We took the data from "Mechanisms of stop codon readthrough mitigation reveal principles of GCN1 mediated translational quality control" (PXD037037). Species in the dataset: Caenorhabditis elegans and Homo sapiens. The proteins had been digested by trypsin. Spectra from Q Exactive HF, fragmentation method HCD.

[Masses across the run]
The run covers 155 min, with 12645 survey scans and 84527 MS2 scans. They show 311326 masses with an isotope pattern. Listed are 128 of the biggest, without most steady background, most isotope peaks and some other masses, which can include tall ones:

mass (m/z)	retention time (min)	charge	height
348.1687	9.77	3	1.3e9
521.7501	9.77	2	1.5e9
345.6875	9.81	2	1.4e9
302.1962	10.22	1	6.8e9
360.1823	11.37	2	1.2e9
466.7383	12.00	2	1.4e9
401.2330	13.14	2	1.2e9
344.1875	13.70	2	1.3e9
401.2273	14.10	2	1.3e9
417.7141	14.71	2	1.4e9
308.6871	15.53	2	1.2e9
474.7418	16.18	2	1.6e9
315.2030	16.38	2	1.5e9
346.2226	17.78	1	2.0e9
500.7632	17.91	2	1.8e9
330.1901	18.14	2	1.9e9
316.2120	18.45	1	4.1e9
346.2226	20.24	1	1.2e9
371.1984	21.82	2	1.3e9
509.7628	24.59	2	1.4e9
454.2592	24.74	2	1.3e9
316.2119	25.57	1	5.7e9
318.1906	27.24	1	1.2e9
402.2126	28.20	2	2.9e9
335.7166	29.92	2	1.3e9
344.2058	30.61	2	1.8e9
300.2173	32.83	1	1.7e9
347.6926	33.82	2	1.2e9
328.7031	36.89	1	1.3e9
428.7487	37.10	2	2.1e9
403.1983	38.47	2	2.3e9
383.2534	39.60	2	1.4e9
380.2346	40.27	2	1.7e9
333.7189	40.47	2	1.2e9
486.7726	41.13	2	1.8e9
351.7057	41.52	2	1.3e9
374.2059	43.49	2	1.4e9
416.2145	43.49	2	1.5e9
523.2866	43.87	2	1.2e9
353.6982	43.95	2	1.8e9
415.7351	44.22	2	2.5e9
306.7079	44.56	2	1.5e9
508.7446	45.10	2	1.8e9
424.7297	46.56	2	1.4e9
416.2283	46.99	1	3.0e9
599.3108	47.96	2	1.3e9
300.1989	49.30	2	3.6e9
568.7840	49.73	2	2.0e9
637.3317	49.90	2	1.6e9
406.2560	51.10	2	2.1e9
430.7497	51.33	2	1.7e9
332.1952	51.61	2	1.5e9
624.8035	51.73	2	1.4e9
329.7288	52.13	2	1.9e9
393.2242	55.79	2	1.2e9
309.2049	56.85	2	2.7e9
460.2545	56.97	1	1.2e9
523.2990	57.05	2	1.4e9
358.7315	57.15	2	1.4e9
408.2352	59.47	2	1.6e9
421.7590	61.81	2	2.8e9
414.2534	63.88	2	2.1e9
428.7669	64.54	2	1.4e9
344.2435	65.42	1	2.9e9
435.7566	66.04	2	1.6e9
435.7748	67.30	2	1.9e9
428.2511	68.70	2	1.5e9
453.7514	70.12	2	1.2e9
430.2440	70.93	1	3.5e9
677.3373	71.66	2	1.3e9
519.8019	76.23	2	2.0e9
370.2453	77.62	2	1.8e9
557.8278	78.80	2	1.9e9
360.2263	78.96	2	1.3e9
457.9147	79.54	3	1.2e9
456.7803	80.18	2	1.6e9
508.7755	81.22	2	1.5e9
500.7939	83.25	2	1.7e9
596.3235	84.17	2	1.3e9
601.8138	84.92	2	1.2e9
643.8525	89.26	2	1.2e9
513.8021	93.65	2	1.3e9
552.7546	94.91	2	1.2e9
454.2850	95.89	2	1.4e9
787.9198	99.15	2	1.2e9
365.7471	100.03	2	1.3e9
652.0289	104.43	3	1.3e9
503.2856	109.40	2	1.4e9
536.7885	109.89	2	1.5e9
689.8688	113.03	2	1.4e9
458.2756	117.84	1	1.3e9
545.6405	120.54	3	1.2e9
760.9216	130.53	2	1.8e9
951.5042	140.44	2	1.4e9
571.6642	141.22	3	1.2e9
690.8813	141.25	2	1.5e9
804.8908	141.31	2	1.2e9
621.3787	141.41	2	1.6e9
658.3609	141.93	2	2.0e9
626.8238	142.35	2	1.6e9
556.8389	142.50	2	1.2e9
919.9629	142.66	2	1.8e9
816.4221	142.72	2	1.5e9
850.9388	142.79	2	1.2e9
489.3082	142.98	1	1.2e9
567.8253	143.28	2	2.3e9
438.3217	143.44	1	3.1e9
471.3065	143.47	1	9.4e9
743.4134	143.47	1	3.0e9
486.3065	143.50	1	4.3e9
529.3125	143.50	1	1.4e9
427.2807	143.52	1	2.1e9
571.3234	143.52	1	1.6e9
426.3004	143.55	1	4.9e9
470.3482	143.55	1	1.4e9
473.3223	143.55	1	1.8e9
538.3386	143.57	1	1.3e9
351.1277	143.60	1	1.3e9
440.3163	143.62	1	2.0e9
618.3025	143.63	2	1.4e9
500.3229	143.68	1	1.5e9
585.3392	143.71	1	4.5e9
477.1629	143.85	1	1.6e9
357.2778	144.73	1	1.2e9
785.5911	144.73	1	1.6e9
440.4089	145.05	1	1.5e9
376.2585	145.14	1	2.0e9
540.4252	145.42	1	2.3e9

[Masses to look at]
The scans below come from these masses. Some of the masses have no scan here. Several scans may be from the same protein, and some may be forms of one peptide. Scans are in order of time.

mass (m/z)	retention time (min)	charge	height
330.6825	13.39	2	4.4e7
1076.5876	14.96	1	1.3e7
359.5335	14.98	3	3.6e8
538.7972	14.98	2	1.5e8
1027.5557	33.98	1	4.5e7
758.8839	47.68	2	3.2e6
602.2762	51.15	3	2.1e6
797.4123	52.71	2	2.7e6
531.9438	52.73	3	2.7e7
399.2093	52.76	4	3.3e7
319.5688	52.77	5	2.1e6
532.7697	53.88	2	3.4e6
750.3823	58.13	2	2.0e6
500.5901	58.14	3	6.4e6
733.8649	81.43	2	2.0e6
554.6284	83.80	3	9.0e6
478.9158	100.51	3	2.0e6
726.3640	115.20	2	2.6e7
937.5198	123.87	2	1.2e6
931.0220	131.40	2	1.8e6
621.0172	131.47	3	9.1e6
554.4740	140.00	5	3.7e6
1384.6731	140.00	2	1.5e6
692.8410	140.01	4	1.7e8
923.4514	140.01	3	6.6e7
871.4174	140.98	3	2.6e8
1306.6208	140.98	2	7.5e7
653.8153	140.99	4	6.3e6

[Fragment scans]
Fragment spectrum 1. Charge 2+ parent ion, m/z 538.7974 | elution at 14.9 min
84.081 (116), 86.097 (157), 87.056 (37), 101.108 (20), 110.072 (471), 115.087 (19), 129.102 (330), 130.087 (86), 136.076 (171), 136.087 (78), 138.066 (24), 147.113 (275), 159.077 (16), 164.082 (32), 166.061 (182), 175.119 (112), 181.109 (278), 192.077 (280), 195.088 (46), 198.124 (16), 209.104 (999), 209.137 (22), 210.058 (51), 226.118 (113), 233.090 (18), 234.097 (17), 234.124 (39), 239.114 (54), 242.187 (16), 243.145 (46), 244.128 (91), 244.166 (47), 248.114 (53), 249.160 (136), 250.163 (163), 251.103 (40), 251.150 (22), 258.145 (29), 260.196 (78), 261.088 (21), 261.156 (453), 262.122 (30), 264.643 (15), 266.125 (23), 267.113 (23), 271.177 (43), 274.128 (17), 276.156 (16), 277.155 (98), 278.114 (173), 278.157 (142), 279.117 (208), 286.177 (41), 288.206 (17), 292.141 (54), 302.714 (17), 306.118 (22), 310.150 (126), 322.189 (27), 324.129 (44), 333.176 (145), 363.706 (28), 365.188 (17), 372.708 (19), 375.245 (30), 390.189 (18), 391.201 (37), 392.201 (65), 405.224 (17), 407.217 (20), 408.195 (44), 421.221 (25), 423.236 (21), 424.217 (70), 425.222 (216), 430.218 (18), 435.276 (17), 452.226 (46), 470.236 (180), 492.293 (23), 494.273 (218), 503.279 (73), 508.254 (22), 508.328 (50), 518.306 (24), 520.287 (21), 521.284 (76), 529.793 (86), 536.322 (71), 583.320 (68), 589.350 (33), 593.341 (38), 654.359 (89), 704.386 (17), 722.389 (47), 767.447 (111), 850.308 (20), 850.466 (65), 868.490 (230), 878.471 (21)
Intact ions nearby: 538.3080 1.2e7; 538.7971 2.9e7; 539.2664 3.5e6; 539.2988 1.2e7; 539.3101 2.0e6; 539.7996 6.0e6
Fragment matches:
  147.113 y(1) +K
  276.156 y(2) +E
  333.176 y(3) +G
  470.236 y(4) +H
  583.320 y(5) +L
  654.359 y(6) +A
  767.447 y(7) +L
  868.490 y(8) +T
  503.279 y(9)^2 +H
  209.104 b(2) +AH
  310.150 b(3) +T
  423.236 b(4) +L
  494.273 b(5) +A
  372.708 b(7)^2 +LH
  129.102 y(1)-H2O
  130.087 y(1)-NH3
  258.145 y(2)-H2O
  452.226 y(4)-H2O
  292.141 b(3)-H2O
  405.224 b(4)-H2O
  589.350 b(6)-H2O
  363.706 b(7)-H2O^2
  181.109 a(2)
  529.793 p-H2O^2
  195.088 internal HG
  239.114 internal HT
  251.150 internal LH
  286.177 internal TLA
  306.118 internal HGE-H2O
  322.189 internal ALH
  324.129 internal HGE
  435.276 internal LALH
  84.081 immonium K-NH3
  86.097 immonium L/I
  101.108 immonium K
  110.072 immonium H
What it could be: {"AHTLALHGEK": "near certain"}
Source protein: Cytochrome b-c1 complex subunit 7 (CELE_T02H6.11, Q9N5E4)

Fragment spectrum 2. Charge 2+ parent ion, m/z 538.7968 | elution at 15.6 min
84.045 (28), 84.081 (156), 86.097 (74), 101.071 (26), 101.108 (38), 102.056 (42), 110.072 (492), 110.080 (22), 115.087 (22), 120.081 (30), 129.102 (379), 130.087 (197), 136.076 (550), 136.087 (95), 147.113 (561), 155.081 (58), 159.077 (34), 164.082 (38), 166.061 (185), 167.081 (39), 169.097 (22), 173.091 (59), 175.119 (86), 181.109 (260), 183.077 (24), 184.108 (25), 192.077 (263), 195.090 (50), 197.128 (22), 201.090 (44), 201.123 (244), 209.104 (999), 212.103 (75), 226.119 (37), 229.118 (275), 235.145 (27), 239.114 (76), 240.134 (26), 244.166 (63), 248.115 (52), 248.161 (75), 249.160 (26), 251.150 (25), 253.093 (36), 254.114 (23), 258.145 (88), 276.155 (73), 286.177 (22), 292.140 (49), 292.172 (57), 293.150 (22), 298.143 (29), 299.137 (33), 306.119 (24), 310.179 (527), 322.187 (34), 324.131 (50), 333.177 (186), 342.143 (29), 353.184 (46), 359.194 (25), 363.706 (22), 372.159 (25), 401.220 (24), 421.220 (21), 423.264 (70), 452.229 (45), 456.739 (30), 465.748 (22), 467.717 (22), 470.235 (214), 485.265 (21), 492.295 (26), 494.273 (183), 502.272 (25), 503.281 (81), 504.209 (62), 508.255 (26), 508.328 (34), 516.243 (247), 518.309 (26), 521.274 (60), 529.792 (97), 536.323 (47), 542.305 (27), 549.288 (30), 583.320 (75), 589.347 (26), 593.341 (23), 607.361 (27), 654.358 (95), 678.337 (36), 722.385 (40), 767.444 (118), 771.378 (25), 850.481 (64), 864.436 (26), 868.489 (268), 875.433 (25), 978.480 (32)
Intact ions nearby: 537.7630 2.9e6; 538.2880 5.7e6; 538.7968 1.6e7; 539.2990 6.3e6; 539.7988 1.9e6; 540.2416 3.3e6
Same precursor as scan 1. Shared peaks include that scan's y(2), y(3), y(4), y(5), y(6), y(7), y(8) and y(9)^2.
Fragment matches:
  147.113 y(1) +K
  276.155 y(2) +E
  333.177 y(3) +G
  470.235 y(4) +H
  583.320 y(5) +L
  654.358 y(6) +A
  767.444 y(7) +L
  868.489 y(8) +T
  503.281 y(9)^2 +H
  209.104 b(2) +AH
  494.273 b(5) +TLA
  607.361 b(6) +L
  401.220 b(8)^2 +HG
  465.748 b(9)^2 +E
  129.102 y(1)-H2O
  130.087 y(1)-NH3
  258.145 y(2)-H2O
  452.229 y(4)-H2O
  850.481 y(8)-H2O
  292.140 b(3)-H2O
  589.347 b(6)-H2O
  363.706 b(7)-H2O^2
  456.739 b(9)-H2O^2
  181.109 a(2)
  529.792 p-H2O^2
  195.090 internal HG
  239.114 internal HT
  251.150 internal LH
  286.177 internal TLA
  306.119 internal HGE-H2O
  322.187 internal ALH
  324.131 internal HGE
  84.045 immonium E-H2O
  84.081 immonium K-NH3
  86.097 immonium L/I
  101.108 immonium K
  102.056 immonium E
  110.072 immonium H
What it could be: {"AHTLALHGEK": "near certain"}
Source protein: Cytochrome b-c1 complex subunit 7 (CELE_T02H6.11, Q9N5E4)

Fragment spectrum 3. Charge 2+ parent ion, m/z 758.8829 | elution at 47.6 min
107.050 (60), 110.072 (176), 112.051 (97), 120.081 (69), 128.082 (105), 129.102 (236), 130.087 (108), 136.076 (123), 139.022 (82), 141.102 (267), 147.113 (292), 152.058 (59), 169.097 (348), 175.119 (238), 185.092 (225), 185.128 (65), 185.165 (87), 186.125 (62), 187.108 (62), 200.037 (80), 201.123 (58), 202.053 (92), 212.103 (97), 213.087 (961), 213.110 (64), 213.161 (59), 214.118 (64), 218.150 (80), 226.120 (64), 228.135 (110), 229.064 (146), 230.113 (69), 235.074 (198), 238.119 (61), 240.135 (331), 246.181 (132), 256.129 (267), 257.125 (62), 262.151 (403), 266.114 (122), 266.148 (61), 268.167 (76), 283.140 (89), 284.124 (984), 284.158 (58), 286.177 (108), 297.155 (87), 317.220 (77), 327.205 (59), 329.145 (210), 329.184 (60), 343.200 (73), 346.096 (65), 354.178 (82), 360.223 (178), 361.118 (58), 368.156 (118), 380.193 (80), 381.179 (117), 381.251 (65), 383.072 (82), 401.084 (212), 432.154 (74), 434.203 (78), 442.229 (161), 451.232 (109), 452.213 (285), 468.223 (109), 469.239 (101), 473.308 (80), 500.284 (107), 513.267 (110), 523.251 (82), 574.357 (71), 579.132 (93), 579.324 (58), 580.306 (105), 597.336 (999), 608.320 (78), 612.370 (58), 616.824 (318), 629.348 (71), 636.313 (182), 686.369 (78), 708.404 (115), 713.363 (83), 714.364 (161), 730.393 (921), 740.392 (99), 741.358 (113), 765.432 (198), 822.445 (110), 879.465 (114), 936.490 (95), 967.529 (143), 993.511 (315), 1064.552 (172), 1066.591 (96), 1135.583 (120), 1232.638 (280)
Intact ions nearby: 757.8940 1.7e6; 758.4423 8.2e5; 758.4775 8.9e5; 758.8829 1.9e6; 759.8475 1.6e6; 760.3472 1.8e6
Fragment matches:
  147.113 y(1) +K
  246.181 y(2) +V
  708.404 y(6)
  967.529 y(9) +STA
  1066.591 y(10) +V
  235.074 b(2) +M(ox)S
  129.102 y(1)-H2O
  130.087 y(1)-NH3
  361.118 b(4)-H2O
  432.154 b(5)-H2O
  110.072 immonium H
What it could be: {"M(ox)SGSAVSTAPDHLVK isolated at M+1": "likely"}
Source protein: Serine/threonine-protein kinase spk-1 (spk-1, Q03563), if the peptide is right

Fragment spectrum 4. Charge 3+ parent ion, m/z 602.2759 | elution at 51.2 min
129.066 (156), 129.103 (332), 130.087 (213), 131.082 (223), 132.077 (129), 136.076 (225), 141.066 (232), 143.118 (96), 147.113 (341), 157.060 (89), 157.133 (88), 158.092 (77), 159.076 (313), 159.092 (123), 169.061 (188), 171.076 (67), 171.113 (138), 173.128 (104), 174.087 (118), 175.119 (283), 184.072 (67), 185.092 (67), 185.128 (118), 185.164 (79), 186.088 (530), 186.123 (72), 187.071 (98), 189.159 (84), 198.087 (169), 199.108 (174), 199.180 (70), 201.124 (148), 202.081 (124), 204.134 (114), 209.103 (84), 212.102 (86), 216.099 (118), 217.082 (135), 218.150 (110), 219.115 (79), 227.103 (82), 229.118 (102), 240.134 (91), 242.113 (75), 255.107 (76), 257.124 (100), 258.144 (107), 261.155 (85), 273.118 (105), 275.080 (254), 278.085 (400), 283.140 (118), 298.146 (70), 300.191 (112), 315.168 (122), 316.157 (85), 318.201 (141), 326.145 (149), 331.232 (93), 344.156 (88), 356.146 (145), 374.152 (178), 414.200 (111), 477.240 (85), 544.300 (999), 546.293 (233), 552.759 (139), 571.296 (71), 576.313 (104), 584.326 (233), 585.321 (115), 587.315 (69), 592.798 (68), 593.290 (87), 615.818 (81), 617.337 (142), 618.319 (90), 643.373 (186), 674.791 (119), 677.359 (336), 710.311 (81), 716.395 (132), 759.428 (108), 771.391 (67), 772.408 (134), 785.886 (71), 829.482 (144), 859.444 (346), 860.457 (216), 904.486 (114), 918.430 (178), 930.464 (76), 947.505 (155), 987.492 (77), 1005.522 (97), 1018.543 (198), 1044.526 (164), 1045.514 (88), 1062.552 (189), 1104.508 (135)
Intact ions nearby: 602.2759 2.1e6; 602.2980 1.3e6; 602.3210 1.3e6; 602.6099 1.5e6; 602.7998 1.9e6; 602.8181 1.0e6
Fragment matches:
  147.113 y(1) +K
  204.134 y(2) +G
  618.319 y(5) +ERE
  918.430 y(8) +GNE
  1104.508 y(9) +W
  552.759 y(9)^2
  674.791 y(11)^2 +N(deam)E
  710.311 y(12)^2 +A
  202.081 b(2) +NS
  315.168 b(3) +L
  129.103 y(1)-H2O
  130.087 y(1)-NH3
  186.123 y(2)-H2O
  184.072 b(2)-H2O
  174.087 a(2)
  159.092 immonium W
What it could be: {"NSLAAN(deam)EWGNEEREGK": "very likely"}
Source protein: 32 kDa beta-galactoside-binding lectin (lec-1, P36573)

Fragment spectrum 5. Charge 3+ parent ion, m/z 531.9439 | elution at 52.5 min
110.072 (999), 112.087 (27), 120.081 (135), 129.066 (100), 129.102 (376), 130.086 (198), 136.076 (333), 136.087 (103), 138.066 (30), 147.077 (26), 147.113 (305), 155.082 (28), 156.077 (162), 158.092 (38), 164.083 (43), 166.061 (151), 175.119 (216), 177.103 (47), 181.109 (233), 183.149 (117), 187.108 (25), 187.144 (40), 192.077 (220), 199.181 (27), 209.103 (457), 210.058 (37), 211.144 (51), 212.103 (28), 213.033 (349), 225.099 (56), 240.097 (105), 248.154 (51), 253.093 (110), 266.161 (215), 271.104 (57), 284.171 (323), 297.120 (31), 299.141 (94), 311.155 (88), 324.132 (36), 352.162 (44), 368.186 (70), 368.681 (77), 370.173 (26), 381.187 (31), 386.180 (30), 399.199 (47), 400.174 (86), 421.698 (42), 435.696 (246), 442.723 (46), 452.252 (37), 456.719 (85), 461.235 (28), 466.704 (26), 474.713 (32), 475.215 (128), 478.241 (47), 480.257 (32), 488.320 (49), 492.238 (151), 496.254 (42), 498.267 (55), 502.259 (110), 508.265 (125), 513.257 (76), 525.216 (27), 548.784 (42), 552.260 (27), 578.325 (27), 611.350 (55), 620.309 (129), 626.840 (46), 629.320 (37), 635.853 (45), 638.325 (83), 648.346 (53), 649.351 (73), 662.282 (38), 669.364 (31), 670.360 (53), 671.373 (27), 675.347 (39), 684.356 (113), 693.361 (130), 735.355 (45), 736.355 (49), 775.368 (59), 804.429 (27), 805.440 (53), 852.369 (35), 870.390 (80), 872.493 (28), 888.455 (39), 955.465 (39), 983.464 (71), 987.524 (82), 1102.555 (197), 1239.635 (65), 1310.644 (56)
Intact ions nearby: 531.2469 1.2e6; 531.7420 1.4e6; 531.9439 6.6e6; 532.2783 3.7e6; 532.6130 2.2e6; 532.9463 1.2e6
Fragment matches:
  147.113 y(1) +K
  284.171 y(2) +H
  399.199 y(3) +D
  498.267 y(4) +V
  611.350 y(5) +I
  635.853 y(10)^2
  693.361 y(11)^2 +D
  508.265 y(12)^3 +H
  209.103 b(2) +AH
  324.132 b(3) +D
  870.390 b(7)
  435.696 b(7)^2
  983.464 b(8) +I
  492.238 b(8)^2
  548.784 b(9)^2 +I
  1310.644 b(11) +VD
  129.102 y(1)-H2O
  130.086 y(1)-NH3
  266.161 y(2)-H2O
  381.187 y(3)-H2O
  480.257 y(4)-H2O
  626.840 y(10)-H2O^2
  684.356 y(11)-H2O^2
  852.369 b(7)-H2O
  181.109 a(2)
  225.099 internal HD-CO
  253.093 internal HD
  352.162 internal VDH
  110.072 immonium H
  112.087 immonium R-NH3
  120.081 immonium F
What it could be: {"AHDDRFQIIVDHK": "near certain"}
Source protein: 32 kDa beta-galactoside-binding lectin (lec-1, P36573)

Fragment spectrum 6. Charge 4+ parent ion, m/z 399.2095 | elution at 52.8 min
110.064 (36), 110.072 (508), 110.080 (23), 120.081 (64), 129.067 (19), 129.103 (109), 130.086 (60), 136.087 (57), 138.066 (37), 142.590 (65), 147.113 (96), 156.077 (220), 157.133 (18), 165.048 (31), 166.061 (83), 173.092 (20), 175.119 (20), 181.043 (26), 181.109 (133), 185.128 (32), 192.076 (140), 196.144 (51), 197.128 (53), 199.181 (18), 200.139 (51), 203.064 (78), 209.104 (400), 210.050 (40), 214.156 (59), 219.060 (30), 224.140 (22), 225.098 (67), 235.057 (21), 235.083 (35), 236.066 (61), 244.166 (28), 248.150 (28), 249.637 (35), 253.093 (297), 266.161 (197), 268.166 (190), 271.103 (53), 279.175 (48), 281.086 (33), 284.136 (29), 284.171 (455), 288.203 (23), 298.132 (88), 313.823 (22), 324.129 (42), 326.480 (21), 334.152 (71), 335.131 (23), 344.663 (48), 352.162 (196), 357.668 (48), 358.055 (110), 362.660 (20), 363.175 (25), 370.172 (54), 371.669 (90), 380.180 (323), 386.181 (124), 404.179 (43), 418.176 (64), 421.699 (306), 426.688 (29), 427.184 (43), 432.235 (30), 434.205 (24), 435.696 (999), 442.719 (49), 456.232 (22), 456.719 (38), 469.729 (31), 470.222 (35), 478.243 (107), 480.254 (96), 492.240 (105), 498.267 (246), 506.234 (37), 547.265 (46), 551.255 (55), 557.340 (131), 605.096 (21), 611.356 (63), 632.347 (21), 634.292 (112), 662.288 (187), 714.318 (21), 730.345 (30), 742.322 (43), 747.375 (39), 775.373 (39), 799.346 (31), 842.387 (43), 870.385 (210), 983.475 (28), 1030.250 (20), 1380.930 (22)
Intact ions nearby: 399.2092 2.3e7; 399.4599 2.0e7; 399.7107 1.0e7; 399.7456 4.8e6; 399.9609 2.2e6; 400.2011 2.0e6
The same neutral mass as scan 5, in a different charge state and at about the same time. The peaks in common include scan 5's b(7), b(7)^2, b(8), b(8)^2, y(1), y(2), y(4) and y(5).
Fragment matches:
  147.113 y(1) +K
  284.171 y(2) +H
  142.590 y(2)^2
  498.267 y(4) +VD
  249.637 y(4)^2
  611.356 y(5) +I
  209.104 b(2) +AH
  324.129 b(3) +D
  298.132 b(5)^2 +DR
  742.322 b(6) +F
  371.669 b(6)^2
  870.385 b(7) +Q
  435.696 b(7)^2
  983.475 b(8) +I
  492.240 b(8)^2
  129.103 y(1)-H2O
  130.086 y(1)-NH3
  266.161 y(2)-H2O
  480.254 y(4)-H2O
  362.660 b(6)-H2O^2
  426.688 b(7)-H2O^2
  427.184 b(7)-NH3^2
  181.109 a(2)
  842.387 a(7)
  225.098 internal HD-CO
  253.093 internal HD
  352.162 internal VDH
  432.235 internal RFQ
  547.265 internal DRFQ
  110.072 immonium H
  120.081 immonium F
What it could be: {"AHDDRFQIIVDHK": "near certain"}
Source protein: 32 kDa beta-galactoside-binding lectin (lec-1, P36573)

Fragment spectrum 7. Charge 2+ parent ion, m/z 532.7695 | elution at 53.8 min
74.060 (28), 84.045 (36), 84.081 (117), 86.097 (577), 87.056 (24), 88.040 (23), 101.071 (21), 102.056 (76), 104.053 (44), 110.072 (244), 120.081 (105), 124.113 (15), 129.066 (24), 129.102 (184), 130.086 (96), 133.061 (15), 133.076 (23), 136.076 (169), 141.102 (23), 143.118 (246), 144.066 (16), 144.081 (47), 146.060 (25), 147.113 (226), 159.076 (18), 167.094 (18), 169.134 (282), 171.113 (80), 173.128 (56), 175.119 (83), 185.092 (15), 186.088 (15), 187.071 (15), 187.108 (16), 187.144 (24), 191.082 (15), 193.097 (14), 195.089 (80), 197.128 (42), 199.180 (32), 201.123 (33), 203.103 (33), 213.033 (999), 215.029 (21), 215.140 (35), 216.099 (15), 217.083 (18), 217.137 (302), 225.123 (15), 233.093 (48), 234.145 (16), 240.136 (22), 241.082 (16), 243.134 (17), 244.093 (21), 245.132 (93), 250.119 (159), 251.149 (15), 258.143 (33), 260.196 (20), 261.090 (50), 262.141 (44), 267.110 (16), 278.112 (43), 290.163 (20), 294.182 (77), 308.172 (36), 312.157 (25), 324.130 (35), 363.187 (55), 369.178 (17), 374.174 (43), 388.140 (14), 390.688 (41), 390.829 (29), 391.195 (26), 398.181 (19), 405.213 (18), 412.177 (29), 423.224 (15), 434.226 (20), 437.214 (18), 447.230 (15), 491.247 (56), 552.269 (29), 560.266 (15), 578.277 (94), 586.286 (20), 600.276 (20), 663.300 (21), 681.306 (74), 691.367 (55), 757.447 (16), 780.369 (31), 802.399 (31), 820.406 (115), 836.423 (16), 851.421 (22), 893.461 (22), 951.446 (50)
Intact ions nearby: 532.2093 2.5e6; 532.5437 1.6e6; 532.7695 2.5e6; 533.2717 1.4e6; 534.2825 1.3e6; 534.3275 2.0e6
Fragment matches:
  147.113 y(1) +K
  262.141 y(2) +D
  363.187 y(3) +T
  434.226 y(4) +A
  491.247 y(5) +G
  578.277 y(6) +S
  691.367 y(7) +L
  820.406 y(8) +E
  951.446 y(9) +M
  245.132 b(2) +IM
  374.174 b(3) +E
  129.102 y(1)-H2O
  130.086 y(1)-NH3
  560.266 y(6)-H2O
  802.399 y(8)-H2O
  217.137 a(2)
  216.099 internal SGA
  240.136 internal LSG-H2O
  258.143 internal LSG
  74.060 immonium T
  84.045 immonium E-H2O
  84.081 immonium K-NH3
  86.097 immonium L/I
  88.040 immonium D
  102.056 immonium E
  104.053 immonium M
What it could be: {"IMELSGATDK": "near certain"}
Source protein: Delta(24)-sterol reductase (CELE_Y7A5A.1, Q9XVZ2)

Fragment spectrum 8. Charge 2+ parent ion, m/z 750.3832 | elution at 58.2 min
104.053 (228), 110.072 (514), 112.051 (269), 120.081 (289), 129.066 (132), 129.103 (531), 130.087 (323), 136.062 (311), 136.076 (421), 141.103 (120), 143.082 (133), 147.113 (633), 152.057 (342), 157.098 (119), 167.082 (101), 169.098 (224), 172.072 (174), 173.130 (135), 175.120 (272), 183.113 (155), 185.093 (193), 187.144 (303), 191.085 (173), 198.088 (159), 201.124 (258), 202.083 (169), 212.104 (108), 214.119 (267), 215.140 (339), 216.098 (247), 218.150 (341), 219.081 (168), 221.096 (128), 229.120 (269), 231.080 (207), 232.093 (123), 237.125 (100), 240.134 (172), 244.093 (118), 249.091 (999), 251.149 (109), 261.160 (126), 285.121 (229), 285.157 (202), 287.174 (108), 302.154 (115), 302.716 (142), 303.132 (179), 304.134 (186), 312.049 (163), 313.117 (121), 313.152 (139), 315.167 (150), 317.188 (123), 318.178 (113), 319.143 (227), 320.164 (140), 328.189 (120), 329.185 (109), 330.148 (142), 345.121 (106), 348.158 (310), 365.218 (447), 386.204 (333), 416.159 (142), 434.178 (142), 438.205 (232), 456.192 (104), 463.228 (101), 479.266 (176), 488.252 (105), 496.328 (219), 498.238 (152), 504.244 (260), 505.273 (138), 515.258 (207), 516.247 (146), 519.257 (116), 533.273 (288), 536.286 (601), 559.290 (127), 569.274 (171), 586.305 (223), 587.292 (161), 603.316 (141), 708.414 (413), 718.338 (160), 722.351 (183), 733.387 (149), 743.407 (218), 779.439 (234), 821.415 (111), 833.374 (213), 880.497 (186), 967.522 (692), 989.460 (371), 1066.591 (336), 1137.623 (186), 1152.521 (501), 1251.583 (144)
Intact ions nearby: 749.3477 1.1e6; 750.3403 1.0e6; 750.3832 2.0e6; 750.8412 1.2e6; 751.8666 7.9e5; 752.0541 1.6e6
Fragment matches:
  147.113 y(1) +K
  496.328 y(4) +HLV
  708.414 y(6) +PD
  779.439 y(7) +A
  880.497 y(8) +T
  967.522 y(9) +S
  1066.591 y(10) +V
  1137.623 y(11) +A
  219.081 b(2) +MS
  434.178 b(5) +GSA
  129.103 y(1)-H2O
  130.087 y(1)-NH3
  345.121 b(4)-H2O
  416.159 b(5)-H2O
  191.085 a(2)
  198.088 internal GSA-H2O
  216.098 internal GSA
  232.093 internal SGS
  303.132 internal SGSA
  315.167 internal GSAV
  463.228 internal PDHL
  104.053 immonium M
  110.072 immonium H
What it could be: {"MSGSAVSTAPDHLVK": "near certain"}
Source protein: Serine/threonine-protein kinase spk-1 (spk-1, Q03563)

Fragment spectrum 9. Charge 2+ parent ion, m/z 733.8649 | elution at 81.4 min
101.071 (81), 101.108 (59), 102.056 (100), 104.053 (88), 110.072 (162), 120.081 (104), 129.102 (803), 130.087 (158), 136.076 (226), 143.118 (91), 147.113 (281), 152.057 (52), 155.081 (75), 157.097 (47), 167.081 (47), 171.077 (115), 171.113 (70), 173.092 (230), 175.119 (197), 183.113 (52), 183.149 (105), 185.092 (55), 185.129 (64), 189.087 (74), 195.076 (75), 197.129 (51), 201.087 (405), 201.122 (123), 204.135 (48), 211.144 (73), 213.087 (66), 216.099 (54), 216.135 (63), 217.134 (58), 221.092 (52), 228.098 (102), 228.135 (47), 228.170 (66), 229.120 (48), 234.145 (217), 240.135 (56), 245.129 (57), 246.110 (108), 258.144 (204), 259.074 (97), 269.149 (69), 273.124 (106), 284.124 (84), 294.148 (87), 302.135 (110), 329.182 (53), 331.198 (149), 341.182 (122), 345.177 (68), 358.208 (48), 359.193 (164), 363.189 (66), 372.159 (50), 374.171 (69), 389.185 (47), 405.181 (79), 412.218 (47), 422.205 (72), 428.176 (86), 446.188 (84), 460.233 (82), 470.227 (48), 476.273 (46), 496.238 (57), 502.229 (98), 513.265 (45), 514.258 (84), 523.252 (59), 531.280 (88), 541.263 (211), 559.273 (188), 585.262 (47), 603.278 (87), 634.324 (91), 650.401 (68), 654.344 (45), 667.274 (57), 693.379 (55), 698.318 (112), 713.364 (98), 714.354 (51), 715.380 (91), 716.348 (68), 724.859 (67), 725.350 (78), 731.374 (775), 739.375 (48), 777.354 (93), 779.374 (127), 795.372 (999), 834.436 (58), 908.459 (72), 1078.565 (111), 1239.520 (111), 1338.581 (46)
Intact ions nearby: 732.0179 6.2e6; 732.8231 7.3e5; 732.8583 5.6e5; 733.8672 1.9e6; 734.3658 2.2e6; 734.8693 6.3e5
Fragment matches:
  147.113 y(1) +K
  294.148 y(2) +M(ox)
  422.205 y(3) +Q
  698.318 y(5) +P(ox)Y
  795.372 y(6) +P
  908.459 y(7) +I
  1078.565 y(9) +GL
  201.087 b(2) +AE
  302.135 b(3) +T
  446.188 b(5) +SG
  559.273 b(6) +L
  129.102 y(1)-H2O
  130.087 y(1)-NH3
  358.208 y(3)-CH4SO
  405.181 y(3)-NH3
  634.324 y(5)-CH4SO
  731.374 y(6)-CH4SO
  284.124 b(3)-H2O
  428.176 b(5)-H2O
  541.263 b(6)-H2O
  654.344 b(7)-H2O
  173.092 a(2)
  531.280 a(6)
  724.859 p-H2O^2
  725.350 p-NH3^2
  228.098 internal TSG-H2O
  240.135 internal SGL-H2O
  246.110 internal TSG
  258.144 internal SGL
  359.193 internal TSGL
  374.171 internal PP(ox)Y
  502.229 internal PP(ox)YQ
  101.071 immonium Q
  101.108 immonium K
  102.056 immonium E
  104.053 immonium M
  136.076 immonium Y
What it could be: {"AETSGLIPP(ox)YQM(ox)K": "likely"}
Source protein: Cytochrome b-c1 complex subunit 7 (CELE_T02H6.11, Q9N5E4), if the peptide is right

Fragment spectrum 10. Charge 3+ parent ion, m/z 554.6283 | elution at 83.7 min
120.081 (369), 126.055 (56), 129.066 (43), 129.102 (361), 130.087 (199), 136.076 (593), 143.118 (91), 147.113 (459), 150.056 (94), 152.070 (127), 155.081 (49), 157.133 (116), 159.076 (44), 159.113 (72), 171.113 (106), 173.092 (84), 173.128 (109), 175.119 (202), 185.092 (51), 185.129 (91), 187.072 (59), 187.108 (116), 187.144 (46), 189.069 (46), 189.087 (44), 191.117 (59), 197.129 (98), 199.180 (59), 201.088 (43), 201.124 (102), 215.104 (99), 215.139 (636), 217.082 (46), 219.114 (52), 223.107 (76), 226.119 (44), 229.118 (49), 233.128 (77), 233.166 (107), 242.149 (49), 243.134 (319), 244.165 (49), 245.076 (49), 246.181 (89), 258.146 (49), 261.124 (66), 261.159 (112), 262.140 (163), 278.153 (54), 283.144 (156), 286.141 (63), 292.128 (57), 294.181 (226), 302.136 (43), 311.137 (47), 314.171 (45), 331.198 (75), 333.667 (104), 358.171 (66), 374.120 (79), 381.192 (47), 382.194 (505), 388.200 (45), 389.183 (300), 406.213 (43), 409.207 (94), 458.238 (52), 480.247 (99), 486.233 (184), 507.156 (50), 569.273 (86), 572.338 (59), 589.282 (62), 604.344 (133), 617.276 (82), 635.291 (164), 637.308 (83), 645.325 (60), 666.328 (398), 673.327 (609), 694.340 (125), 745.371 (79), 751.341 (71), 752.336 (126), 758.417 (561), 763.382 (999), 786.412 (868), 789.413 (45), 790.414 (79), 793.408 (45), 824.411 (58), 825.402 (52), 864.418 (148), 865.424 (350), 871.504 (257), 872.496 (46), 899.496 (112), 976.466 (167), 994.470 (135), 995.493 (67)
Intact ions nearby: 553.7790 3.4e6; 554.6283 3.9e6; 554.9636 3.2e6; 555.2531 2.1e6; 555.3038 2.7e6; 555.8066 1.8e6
Fragment matches:
  147.113 y(1) +K
  278.153 y(2) +M
  406.213 y(3) +Q
  569.273 y(4) +Y
  666.328 y(5) +P
  333.667 y(5)^2
  763.382 y(6) +P
  382.194 y(6)^2
  673.327 b(7)
  786.412 b(8) +L
  899.496 b(9) +I
  129.102 y(1)-H2O
  130.087 y(1)-NH3
  261.124 y(2)-NH3
  388.200 y(3)-H2O
  389.183 y(3)-NH3
  758.417 a(8)
  871.504 a(9)
  258.146 internal SGL
  302.136 internal AET
  458.238 internal RAET
  486.233 internal PPYQ
  617.276 internal PPYQM
  136.076 immonium Y
What it could be: {"ARAETSGLIPPYQMK": "near certain"}
Source protein: Cytochrome b-c1 complex subunit 7 (CELE_T02H6.11, Q9N5E4)

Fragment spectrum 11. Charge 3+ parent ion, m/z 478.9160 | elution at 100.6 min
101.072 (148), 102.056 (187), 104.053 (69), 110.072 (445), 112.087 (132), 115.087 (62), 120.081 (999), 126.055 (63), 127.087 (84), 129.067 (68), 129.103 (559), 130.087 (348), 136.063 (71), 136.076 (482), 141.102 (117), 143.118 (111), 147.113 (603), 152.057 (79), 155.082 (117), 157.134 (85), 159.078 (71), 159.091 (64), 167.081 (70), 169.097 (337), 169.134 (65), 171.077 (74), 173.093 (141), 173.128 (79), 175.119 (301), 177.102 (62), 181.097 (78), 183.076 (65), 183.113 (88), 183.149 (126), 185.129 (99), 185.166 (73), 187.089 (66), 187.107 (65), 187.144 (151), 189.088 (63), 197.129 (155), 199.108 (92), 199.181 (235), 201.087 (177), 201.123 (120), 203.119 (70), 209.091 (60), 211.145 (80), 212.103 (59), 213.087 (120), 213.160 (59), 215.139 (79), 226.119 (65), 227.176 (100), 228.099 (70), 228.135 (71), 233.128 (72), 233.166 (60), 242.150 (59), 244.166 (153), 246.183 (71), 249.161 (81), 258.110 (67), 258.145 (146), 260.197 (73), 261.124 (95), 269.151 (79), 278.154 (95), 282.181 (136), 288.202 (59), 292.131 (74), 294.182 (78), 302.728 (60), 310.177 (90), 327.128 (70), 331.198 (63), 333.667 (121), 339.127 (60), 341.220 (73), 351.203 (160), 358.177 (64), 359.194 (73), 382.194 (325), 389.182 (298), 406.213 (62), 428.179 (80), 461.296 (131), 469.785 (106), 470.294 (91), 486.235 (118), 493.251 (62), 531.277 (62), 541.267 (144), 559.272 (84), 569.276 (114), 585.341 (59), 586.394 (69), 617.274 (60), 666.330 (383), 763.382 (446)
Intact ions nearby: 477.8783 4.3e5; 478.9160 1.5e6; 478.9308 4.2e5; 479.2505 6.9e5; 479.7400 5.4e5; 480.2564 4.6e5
Against scan 10, the neutral mass is about 227.14 Da lighter. Shared peaks include scan 10's y(1), y(2), y(3), y(4), y(5), y(5)^2, y(6) and y(6)^2. Moved by the same mass: that scan's b(8) to 559.272 (b(6) here).
Fragment matches:
  147.113 y(1) +K
  278.154 y(2) +M
  406.213 y(3) +Q
  569.276 y(4) +Y
  666.330 y(5) +P
  333.667 y(5)^2
  763.382 y(6) +P
  382.194 y(6)^2
  201.087 b(2) +AE
  559.272 b(6)
  129.103 y(1)-H2O
  130.087 y(1)-NH3
  261.124 y(2)-NH3
  389.182 y(3)-NH3
  183.076 b(2)-H2O
  428.179 b(5)-H2O
  541.267 b(6)-H2O
  173.093 a(2)
  531.277 a(6)
  258.145 internal SGL
  358.177 internal PPY
  359.194 internal TSGL
  486.235 internal PPYQ
  617.274 internal PPYQM
  101.072 immonium Q
  102.056 immonium E
  104.053 immonium M
  136.076 immonium Y
What it could be: {"AETSGLIPPYQMK": "near certain"}
Source protein: Cytochrome b-c1 complex subunit 7 (CELE_T02H6.11, Q9N5E4)

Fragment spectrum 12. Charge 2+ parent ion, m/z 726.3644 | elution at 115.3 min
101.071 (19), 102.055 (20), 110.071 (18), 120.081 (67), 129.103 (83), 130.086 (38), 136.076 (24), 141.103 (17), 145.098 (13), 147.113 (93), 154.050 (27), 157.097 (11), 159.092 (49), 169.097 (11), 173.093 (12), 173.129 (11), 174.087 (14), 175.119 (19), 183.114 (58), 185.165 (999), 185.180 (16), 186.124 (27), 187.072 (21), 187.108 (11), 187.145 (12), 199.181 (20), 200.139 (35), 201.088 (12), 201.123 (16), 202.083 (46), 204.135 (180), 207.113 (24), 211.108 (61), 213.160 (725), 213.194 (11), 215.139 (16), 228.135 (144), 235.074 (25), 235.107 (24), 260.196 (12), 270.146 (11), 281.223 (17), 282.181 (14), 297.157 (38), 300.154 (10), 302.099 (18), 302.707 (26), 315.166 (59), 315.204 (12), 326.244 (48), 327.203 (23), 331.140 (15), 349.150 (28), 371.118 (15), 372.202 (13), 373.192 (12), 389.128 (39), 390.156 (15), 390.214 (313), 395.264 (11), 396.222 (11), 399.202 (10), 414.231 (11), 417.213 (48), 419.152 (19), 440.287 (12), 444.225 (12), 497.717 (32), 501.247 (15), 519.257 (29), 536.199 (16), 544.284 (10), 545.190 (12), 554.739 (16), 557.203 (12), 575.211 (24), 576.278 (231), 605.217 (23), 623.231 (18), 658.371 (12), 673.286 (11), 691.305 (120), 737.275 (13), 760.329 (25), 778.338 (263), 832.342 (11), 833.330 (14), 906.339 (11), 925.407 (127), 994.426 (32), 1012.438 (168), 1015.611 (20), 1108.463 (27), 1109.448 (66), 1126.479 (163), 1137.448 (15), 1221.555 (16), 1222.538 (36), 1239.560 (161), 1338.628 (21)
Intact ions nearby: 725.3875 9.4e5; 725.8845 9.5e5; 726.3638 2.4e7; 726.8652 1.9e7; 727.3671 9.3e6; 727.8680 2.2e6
Fragment matches:
  147.113 y(1) +K
  204.135 y(2) +G
  390.214 y(3) +W
  519.257 y(4) +E
  576.278 y(5) +G
  691.305 y(6) +N(deam)
  778.338 y(7) +S
  925.407 y(8) +F
  1012.438 y(9) +S
  1126.479 y(10) +N
  1239.560 y(11) +L
  1338.628 y(12) +V
  213.160 b(2) +IV
  326.244 b(3) +L
  440.287 b(4) +N
  129.103 y(1)-H2O
  130.086 y(1)-NH3
  186.124 y(2)-H2O
  187.108 y(2)-NH3
  372.202 y(3)-H2O
  373.192 y(3)-NH3
  501.247 y(4)-H2O
  760.329 y(7)-H2O
  994.426 y(9)-H2O
  497.717 y(9)-H2O^2
  1108.463 y(10)-H2O
  1109.448 y(10)-NH3
  554.739 y(10)-H2O^2
  1221.555 y(11)-H2O
  1222.538 y(11)-NH3
  185.165 a(2)
  174.087 internal NS-CO
  187.072 internal GE
  200.139 internal LN-CO
  202.083 internal NS
  207.113 internal SF-CO
  228.135 internal LN
  235.107 internal SF
  297.157 internal LNS-H2O
  302.099 internal N(deam)GE
  315.166 internal LNS
  327.203 internal VLN
  331.140 internal NSF-H2O
  349.150 internal NSF
  389.128 internal SN(deam)GE
  102.055 immonium E
  120.081 immonium F
  159.092 immonium W
What it could be: {"IVLNSFSN(deam)GEWGK": "near certain"}
Source protein: 32 kDa beta-galactoside-binding lectin (lec-1, P36573)

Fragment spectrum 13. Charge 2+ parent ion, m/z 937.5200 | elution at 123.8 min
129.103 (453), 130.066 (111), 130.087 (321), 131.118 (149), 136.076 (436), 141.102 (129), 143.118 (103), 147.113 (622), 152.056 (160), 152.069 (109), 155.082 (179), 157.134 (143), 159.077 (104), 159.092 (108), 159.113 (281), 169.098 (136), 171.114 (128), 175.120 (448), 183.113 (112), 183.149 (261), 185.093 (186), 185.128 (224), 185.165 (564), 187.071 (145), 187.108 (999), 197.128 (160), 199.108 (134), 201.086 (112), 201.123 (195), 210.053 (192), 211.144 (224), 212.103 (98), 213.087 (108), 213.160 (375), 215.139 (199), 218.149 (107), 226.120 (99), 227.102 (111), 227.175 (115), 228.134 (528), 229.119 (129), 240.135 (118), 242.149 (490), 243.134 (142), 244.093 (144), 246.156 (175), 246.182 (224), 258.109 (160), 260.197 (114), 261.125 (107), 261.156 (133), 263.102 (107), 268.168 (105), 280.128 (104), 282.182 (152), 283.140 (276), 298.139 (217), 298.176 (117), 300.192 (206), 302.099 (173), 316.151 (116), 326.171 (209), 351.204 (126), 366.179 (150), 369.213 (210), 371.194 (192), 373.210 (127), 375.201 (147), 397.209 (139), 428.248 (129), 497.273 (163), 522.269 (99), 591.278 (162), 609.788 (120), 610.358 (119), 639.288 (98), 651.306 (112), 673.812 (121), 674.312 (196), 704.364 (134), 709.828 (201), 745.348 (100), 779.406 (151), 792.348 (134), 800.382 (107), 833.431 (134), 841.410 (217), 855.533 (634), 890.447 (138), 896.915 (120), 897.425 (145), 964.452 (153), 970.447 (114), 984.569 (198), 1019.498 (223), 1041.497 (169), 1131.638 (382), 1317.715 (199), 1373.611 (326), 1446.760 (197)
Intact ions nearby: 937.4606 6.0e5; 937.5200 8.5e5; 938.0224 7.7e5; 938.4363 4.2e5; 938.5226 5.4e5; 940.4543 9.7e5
Fragment matches:
  147.113 y(1) +K
  246.182 y(2) +V
  855.533 y(8)
  984.569 y(9) +E
  1131.638 y(10) +F
  1317.715 y(11) +K(cm)
  1446.760 y(12) +E
  187.108 b(2) +SV
  300.192 b(3) +L
  428.248 b(4) +Q
  890.447 b(7) +EK(cm)F
  1019.498 b(8) +E
  129.103 y(1)-H2O
  130.087 y(1)-NH3
  779.406 y(13)-NH3^2
  169.098 b(2)-H2O
  282.182 b(3)-H2O
  159.113 a(2)
  283.140 internal PGQ
  371.194 internal LQE
  497.273 internal PGQTL
  591.278 internal QEK(cm)F
  610.358 internal PGQTLI
What it could be: {"SVLQEK(cm)FEPGQTLIVK": "likely"}
Source protein: 32 kDa beta-galactoside-binding lectin (lec-1, P36573), if the peptide is right

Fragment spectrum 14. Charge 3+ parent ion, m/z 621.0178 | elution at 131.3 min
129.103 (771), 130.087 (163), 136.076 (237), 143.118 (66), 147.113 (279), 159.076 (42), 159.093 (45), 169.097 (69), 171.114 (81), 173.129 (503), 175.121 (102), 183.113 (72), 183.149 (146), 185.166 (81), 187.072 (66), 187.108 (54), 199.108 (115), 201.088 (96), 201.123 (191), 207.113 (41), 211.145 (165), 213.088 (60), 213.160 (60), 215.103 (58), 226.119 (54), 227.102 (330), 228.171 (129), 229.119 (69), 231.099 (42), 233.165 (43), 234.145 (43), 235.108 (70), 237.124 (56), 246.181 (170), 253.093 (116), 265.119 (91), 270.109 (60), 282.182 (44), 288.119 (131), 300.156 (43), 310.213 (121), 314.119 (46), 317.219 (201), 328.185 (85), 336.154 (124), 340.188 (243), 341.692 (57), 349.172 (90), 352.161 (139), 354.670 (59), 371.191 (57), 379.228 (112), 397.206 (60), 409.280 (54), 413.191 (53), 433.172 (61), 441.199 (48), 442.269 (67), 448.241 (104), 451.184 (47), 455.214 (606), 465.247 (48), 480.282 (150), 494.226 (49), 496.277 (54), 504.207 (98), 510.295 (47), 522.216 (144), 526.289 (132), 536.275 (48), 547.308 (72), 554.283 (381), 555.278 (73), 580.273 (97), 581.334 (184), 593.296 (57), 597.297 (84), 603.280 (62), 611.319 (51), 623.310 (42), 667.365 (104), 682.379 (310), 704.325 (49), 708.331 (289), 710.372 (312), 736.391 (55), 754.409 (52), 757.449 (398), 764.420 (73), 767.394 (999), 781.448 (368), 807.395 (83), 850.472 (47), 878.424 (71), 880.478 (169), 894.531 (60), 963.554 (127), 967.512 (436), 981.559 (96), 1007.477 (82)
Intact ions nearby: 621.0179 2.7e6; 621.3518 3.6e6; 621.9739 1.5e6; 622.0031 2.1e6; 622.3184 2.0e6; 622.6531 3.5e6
Fragment matches:
  147.113 y(1) +K
  246.181 y(2) +V
  317.219 y(3) +A
  480.282 y(4) +Y
  581.334 y(5) +T
  710.372 y(6) +E
  767.394 y(7) +G
  880.478 y(8) +I
  967.512 y(9) +S
  228.171 b(2) +VK
  682.379 b(6)
  341.692 b(6)^2
  781.448 b(7) +V
  894.531 b(8) +I
  981.559 b(9) +S
  129.103 y(1)-H2O
  130.087 y(1)-NH3
  211.145 b(2)-NH3
  764.420 b(7)-NH3
  963.554 b(9)-H2O
  270.109 internal GET-H2O
  288.119 internal GET
  300.156 internal IGE
  328.185 internal IDV
  336.154 internal TYA
  340.188 internal PEI
  451.184 internal GETY
  455.214 internal PEID
  554.283 internal PEIDV
  667.365 internal PEIDVI
  136.076 immonium Y
What it could be: {"VKPEIDVISIGETYAVK": "near certain"}
Source protein: Delta(24)-sterol reductase (CELE_Y7A5A.1, Q9XVZ2)

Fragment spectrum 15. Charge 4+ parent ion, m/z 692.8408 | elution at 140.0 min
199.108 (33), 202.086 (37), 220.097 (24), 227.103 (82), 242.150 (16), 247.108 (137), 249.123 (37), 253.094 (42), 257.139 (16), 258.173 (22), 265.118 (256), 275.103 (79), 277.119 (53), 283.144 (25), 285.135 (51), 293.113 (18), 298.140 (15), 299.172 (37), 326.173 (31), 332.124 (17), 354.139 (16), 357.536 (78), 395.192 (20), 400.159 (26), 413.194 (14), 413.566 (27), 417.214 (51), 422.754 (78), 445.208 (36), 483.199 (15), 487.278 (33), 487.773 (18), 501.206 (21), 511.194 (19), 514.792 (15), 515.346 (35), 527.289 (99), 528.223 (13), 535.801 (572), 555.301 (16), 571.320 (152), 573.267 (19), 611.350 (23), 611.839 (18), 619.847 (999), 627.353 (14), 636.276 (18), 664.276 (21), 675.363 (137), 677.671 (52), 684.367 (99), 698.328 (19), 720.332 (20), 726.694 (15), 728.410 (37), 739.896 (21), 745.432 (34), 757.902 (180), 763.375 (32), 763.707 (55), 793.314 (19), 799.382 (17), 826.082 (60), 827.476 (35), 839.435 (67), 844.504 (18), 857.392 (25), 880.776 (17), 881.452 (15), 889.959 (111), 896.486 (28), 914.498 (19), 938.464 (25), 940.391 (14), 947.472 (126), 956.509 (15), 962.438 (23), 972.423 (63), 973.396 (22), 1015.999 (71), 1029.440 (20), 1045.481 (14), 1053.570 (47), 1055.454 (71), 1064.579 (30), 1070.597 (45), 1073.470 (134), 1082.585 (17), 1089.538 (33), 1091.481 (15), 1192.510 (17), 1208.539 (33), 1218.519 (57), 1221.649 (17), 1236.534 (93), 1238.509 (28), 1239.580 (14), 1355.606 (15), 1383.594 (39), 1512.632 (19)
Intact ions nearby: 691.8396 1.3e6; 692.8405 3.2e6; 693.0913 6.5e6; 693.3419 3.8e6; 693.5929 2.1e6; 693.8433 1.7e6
Fragment matches:
  515.346 y(4)
  258.173 y(4)^2
  745.432 y(6) +TE
  844.504 y(7) +V
  422.754 y(7)^2
  487.278 y(8)^2 +E
  1070.597 y(9) +P
  535.801 y(9)^2
  357.536 y(9)^3
  571.320 y(10)^2 +A
  619.847 y(11)^2 +P
  413.566 y(11)^3
  684.367 y(12)^2 +E
  757.902 y(13)^2 +F
  839.435 y(14)^2 +Y
  889.959 y(15)^2 +T
  947.472 y(16)^2 +D
  1015.999 y(17)^2 +H
  677.671 y(17)^3
  1089.538 y(18)^2 +F
  726.694 y(18)^3
  826.082 y(21)^3 +GLQ
  293.113 b(2) +EY
  1091.481 b(9)
  627.353 y(5)-NH3
  728.410 y(6)-NH3
  827.476 y(7)-NH3
  956.509 y(8)-NH3
  1053.570 y(9)-NH3
  527.289 y(9)-NH3^2
  675.363 y(12)-H2O^2
  881.452 y(15)-NH3^2
  938.464 y(16)-H2O^2
  275.103 b(2)-H2O
  332.124 b(3)-H2O
  445.208 b(4)-H2O
  573.267 b(5)-H2O
  720.332 b(6)-H2O
  857.392 b(7)-H2O
  972.423 b(8)-H2O
  1073.470 b(9)-H2O
  1236.534 b(10)-H2O
  1383.594 b(11)-H2O
  1512.632 b(12)-H2O
  265.118 a(2)
  199.108 internal EP-CO
  227.103 internal EP
  242.150 internal LQ
  249.123 internal FE-CO
  253.094 internal HD
  257.139 internal FH-CO
  277.119 internal FE
  285.135 internal FH
  298.140 internal EPA
  299.172 internal GLQ
  326.173 internal PEV
  354.139 internal HDT
  395.192 internal EPAP
  400.159 internal FHD
  413.194 internal QFH
  528.223 internal QFHD
What it could be: {"EYGLQFHDTYFEPAPEVTEALRR": "near certain"}
Source protein: Cytochrome b-c1 complex subunit 7 (CELE_T02H6.11, Q9N5E4)

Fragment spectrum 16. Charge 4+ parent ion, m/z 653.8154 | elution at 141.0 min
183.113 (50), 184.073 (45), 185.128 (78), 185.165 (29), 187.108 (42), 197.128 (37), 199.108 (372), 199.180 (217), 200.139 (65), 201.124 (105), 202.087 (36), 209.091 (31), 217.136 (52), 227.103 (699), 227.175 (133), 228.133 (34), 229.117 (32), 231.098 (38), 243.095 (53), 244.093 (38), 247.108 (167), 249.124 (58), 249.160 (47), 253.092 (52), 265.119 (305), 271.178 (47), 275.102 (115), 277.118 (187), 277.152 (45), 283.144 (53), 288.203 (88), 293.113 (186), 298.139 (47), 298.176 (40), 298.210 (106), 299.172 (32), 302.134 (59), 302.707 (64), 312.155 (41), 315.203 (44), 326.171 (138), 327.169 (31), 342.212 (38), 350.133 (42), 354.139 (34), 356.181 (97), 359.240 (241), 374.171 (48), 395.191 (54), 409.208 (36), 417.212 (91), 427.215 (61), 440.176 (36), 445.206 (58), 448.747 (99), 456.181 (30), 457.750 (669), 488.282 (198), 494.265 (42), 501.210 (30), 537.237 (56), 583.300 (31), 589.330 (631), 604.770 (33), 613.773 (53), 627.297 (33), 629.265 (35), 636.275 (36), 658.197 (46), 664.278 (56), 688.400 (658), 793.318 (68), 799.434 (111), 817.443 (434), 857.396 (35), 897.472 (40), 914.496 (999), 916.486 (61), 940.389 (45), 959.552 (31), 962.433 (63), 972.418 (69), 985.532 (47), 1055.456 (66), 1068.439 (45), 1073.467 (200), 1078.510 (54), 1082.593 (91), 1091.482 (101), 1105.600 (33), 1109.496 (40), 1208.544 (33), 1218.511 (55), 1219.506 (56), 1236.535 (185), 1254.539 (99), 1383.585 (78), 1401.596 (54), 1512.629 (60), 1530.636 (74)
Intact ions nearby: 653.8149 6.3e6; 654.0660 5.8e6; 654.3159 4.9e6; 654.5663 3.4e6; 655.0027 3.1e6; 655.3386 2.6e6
Relative to scan 15, the neutral mass is about 156.10 Da lighter. Recurring here: that scan's b(2) and b(9). Moved by the same mass, divided by the ion's charge: that scan's y(4) to 359.240 (y(3) here), y(6) to 589.330 (y(5) here), y(7) to 688.400 (y(6) here), y(9) to 914.496 (y(8) here), y(9)^2 to 457.750 (y(8)^2 here).
Fragment matches:
  288.203 y(2) +LR
  359.240 y(3) +A
  488.282 y(4) +E
  589.330 y(5) +T
  688.400 y(6) +V
  817.443 y(7) +E
  914.496 y(8) +P
  457.750 y(8)^2
  985.532 y(9) +A
  1082.593 y(10) +P
  293.113 b(2) +EY
  350.133 b(3) +G
  1091.482 b(9)
  1254.539 b(10) +Y
  1401.596 b(11) +F
  1530.636 b(12) +E
  271.178 y(2)-NH3
  342.212 y(3)-NH3
  799.434 y(7)-H2O
  897.472 y(8)-NH3
  448.747 y(8)-H2O^2
  275.102 b(2)-H2O
  445.206 b(4)-H2O
  857.396 b(7)-H2O
  972.418 b(8)-H2O
  1073.467 b(9)-H2O
  537.237 b(9)-H2O^2
  1236.535 b(10)-H2O
  1383.585 b(11)-H2O
  1512.629 b(12)-H2O
  265.119 a(2)
  183.113 internal VT-H2O
  185.128 internal AL
  199.108 internal EP-CO
  201.124 internal VT
  209.091 internal EP-H2O
  227.103 internal EP
  229.117 internal EV
  231.098 internal TE
  249.124 internal FE-CO
  253.092 internal HD
  277.118 internal FE
  298.139 internal EPA
  299.172 internal GLQ
  302.134 internal TEA
  326.171 internal PEV
  354.139 internal HDT
  374.171 internal FEP
  395.191 internal EPAP
  427.215 internal PEVT
  501.210 internal FHDT
  627.297 internal PEVTEA
What it could be: {"EYGLQFHDTYFEPAPEVTEALR": "near certain"}
Source protein: Cytochrome b-c1 complex subunit 7 (CELE_T02H6.11, Q9N5E4)

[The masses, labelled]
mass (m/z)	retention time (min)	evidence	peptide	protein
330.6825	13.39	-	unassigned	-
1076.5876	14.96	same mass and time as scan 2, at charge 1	AHTLALHGEK	Cytochrome b-c1 complex subunit 7 (Q9N5E4)
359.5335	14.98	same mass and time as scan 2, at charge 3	AHTLALHGEK	Cytochrome b-c1 complex subunit 7 (Q9N5E4)
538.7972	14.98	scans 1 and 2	AHTLALHGEK	Cytochrome b-c1 complex subunit 7 (Q9N5E4)
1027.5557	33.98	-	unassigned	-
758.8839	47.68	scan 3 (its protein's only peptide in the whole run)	M(ox)SGSAVSTAPDHLVK isolated at M+1 (uncertain)	spk-1, if the peptide is right (rests on one peptide)
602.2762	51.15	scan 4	NSLAAN(deam)EWGNEEREGK	lec-1
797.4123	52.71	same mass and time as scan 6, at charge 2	AHDDRFQIIVDHK	lec-1
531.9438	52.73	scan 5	AHDDRFQIIVDHK	lec-1
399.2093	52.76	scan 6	AHDDRFQIIVDHK	lec-1
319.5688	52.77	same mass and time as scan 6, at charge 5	AHDDRFQIIVDHK	lec-1
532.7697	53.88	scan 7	IMELSGATDK	Delta(24)-sterol reductase (Q9XVZ2)
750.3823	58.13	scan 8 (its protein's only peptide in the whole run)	MSGSAVSTAPDHLVK	spk-1 (rests on one peptide)
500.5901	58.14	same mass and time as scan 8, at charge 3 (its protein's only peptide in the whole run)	MSGSAVSTAPDHLVK	spk-1 (rests on one peptide)
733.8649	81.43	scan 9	AETSGLIPP(ox)YQM(ox)K (uncertain)	Cytochrome b-c1 complex subunit 7 (Q9N5E4), if the peptide is right
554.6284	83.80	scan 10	ARAETSGLIPPYQMK	Cytochrome b-c1 complex subunit 7 (Q9N5E4)
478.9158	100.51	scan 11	AETSGLIPPYQMK	Cytochrome b-c1 complex subunit 7 (Q9N5E4)
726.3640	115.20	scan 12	IVLNSFSN(deam)GEWGK	lec-1
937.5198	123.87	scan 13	SVLQEK(cm)FEPGQTLIVK (uncertain)	lec-1, if the peptide is right
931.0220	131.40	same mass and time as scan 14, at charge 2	VKPEIDVISIGETYAVK	Delta(24)-sterol reductase (Q9XVZ2)
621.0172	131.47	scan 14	VKPEIDVISIGETYAVK	Delta(24)-sterol reductase (Q9XVZ2)
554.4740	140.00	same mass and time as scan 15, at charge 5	EYGLQFHDTYFEPAPEVTEALRR	Cytochrome b-c1 complex subunit 7 (Q9N5E4)
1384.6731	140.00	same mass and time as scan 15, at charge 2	EYGLQFHDTYFEPAPEVTEALRR	Cytochrome b-c1 complex subunit 7 (Q9N5E4)
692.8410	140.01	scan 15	EYGLQFHDTYFEPAPEVTEALRR	Cytochrome b-c1 complex subunit 7 (Q9N5E4)
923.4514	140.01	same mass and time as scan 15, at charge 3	EYGLQFHDTYFEPAPEVTEALRR	Cytochrome b-c1 complex subunit 7 (Q9N5E4)
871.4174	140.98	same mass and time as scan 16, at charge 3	EYGLQFHDTYFEPAPEVTEALR	Cytochrome b-c1 complex subunit 7 (Q9N5E4)
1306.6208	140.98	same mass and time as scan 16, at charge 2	EYGLQFHDTYFEPAPEVTEALR	Cytochrome b-c1 complex subunit 7 (Q9N5E4)
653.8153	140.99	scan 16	EYGLQFHDTYFEPAPEVTEALR	Cytochrome b-c1 complex subunit 7 (Q9N5E4)

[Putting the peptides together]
- Scans 1, 2, 10, 11, 15 and 16: 5 peptides of Cytochrome b-c1 complex subunit 7 (CELE_T02H6.11, Q9N5E4). These scans cover residues 35-57, 76-85 and 114-128 of its 130 residues. Scan 9 may belong here too.
- Scans 4, 5, 6 and 12: 3 peptides of 32 kDa beta-galactoside-binding lectin (lec-1, P36573). These scans cover residues 69-81, 101-113 and 206-221 of its 279 residues. Scan 13 may belong here too.
- Scans 7 and 14: 2 peptides of Delta(24)-sterol reductase (CELE_Y7A5A.1, Q9XVZ2). These scans cover residues 243-252 and 519-535 of its 538 residues.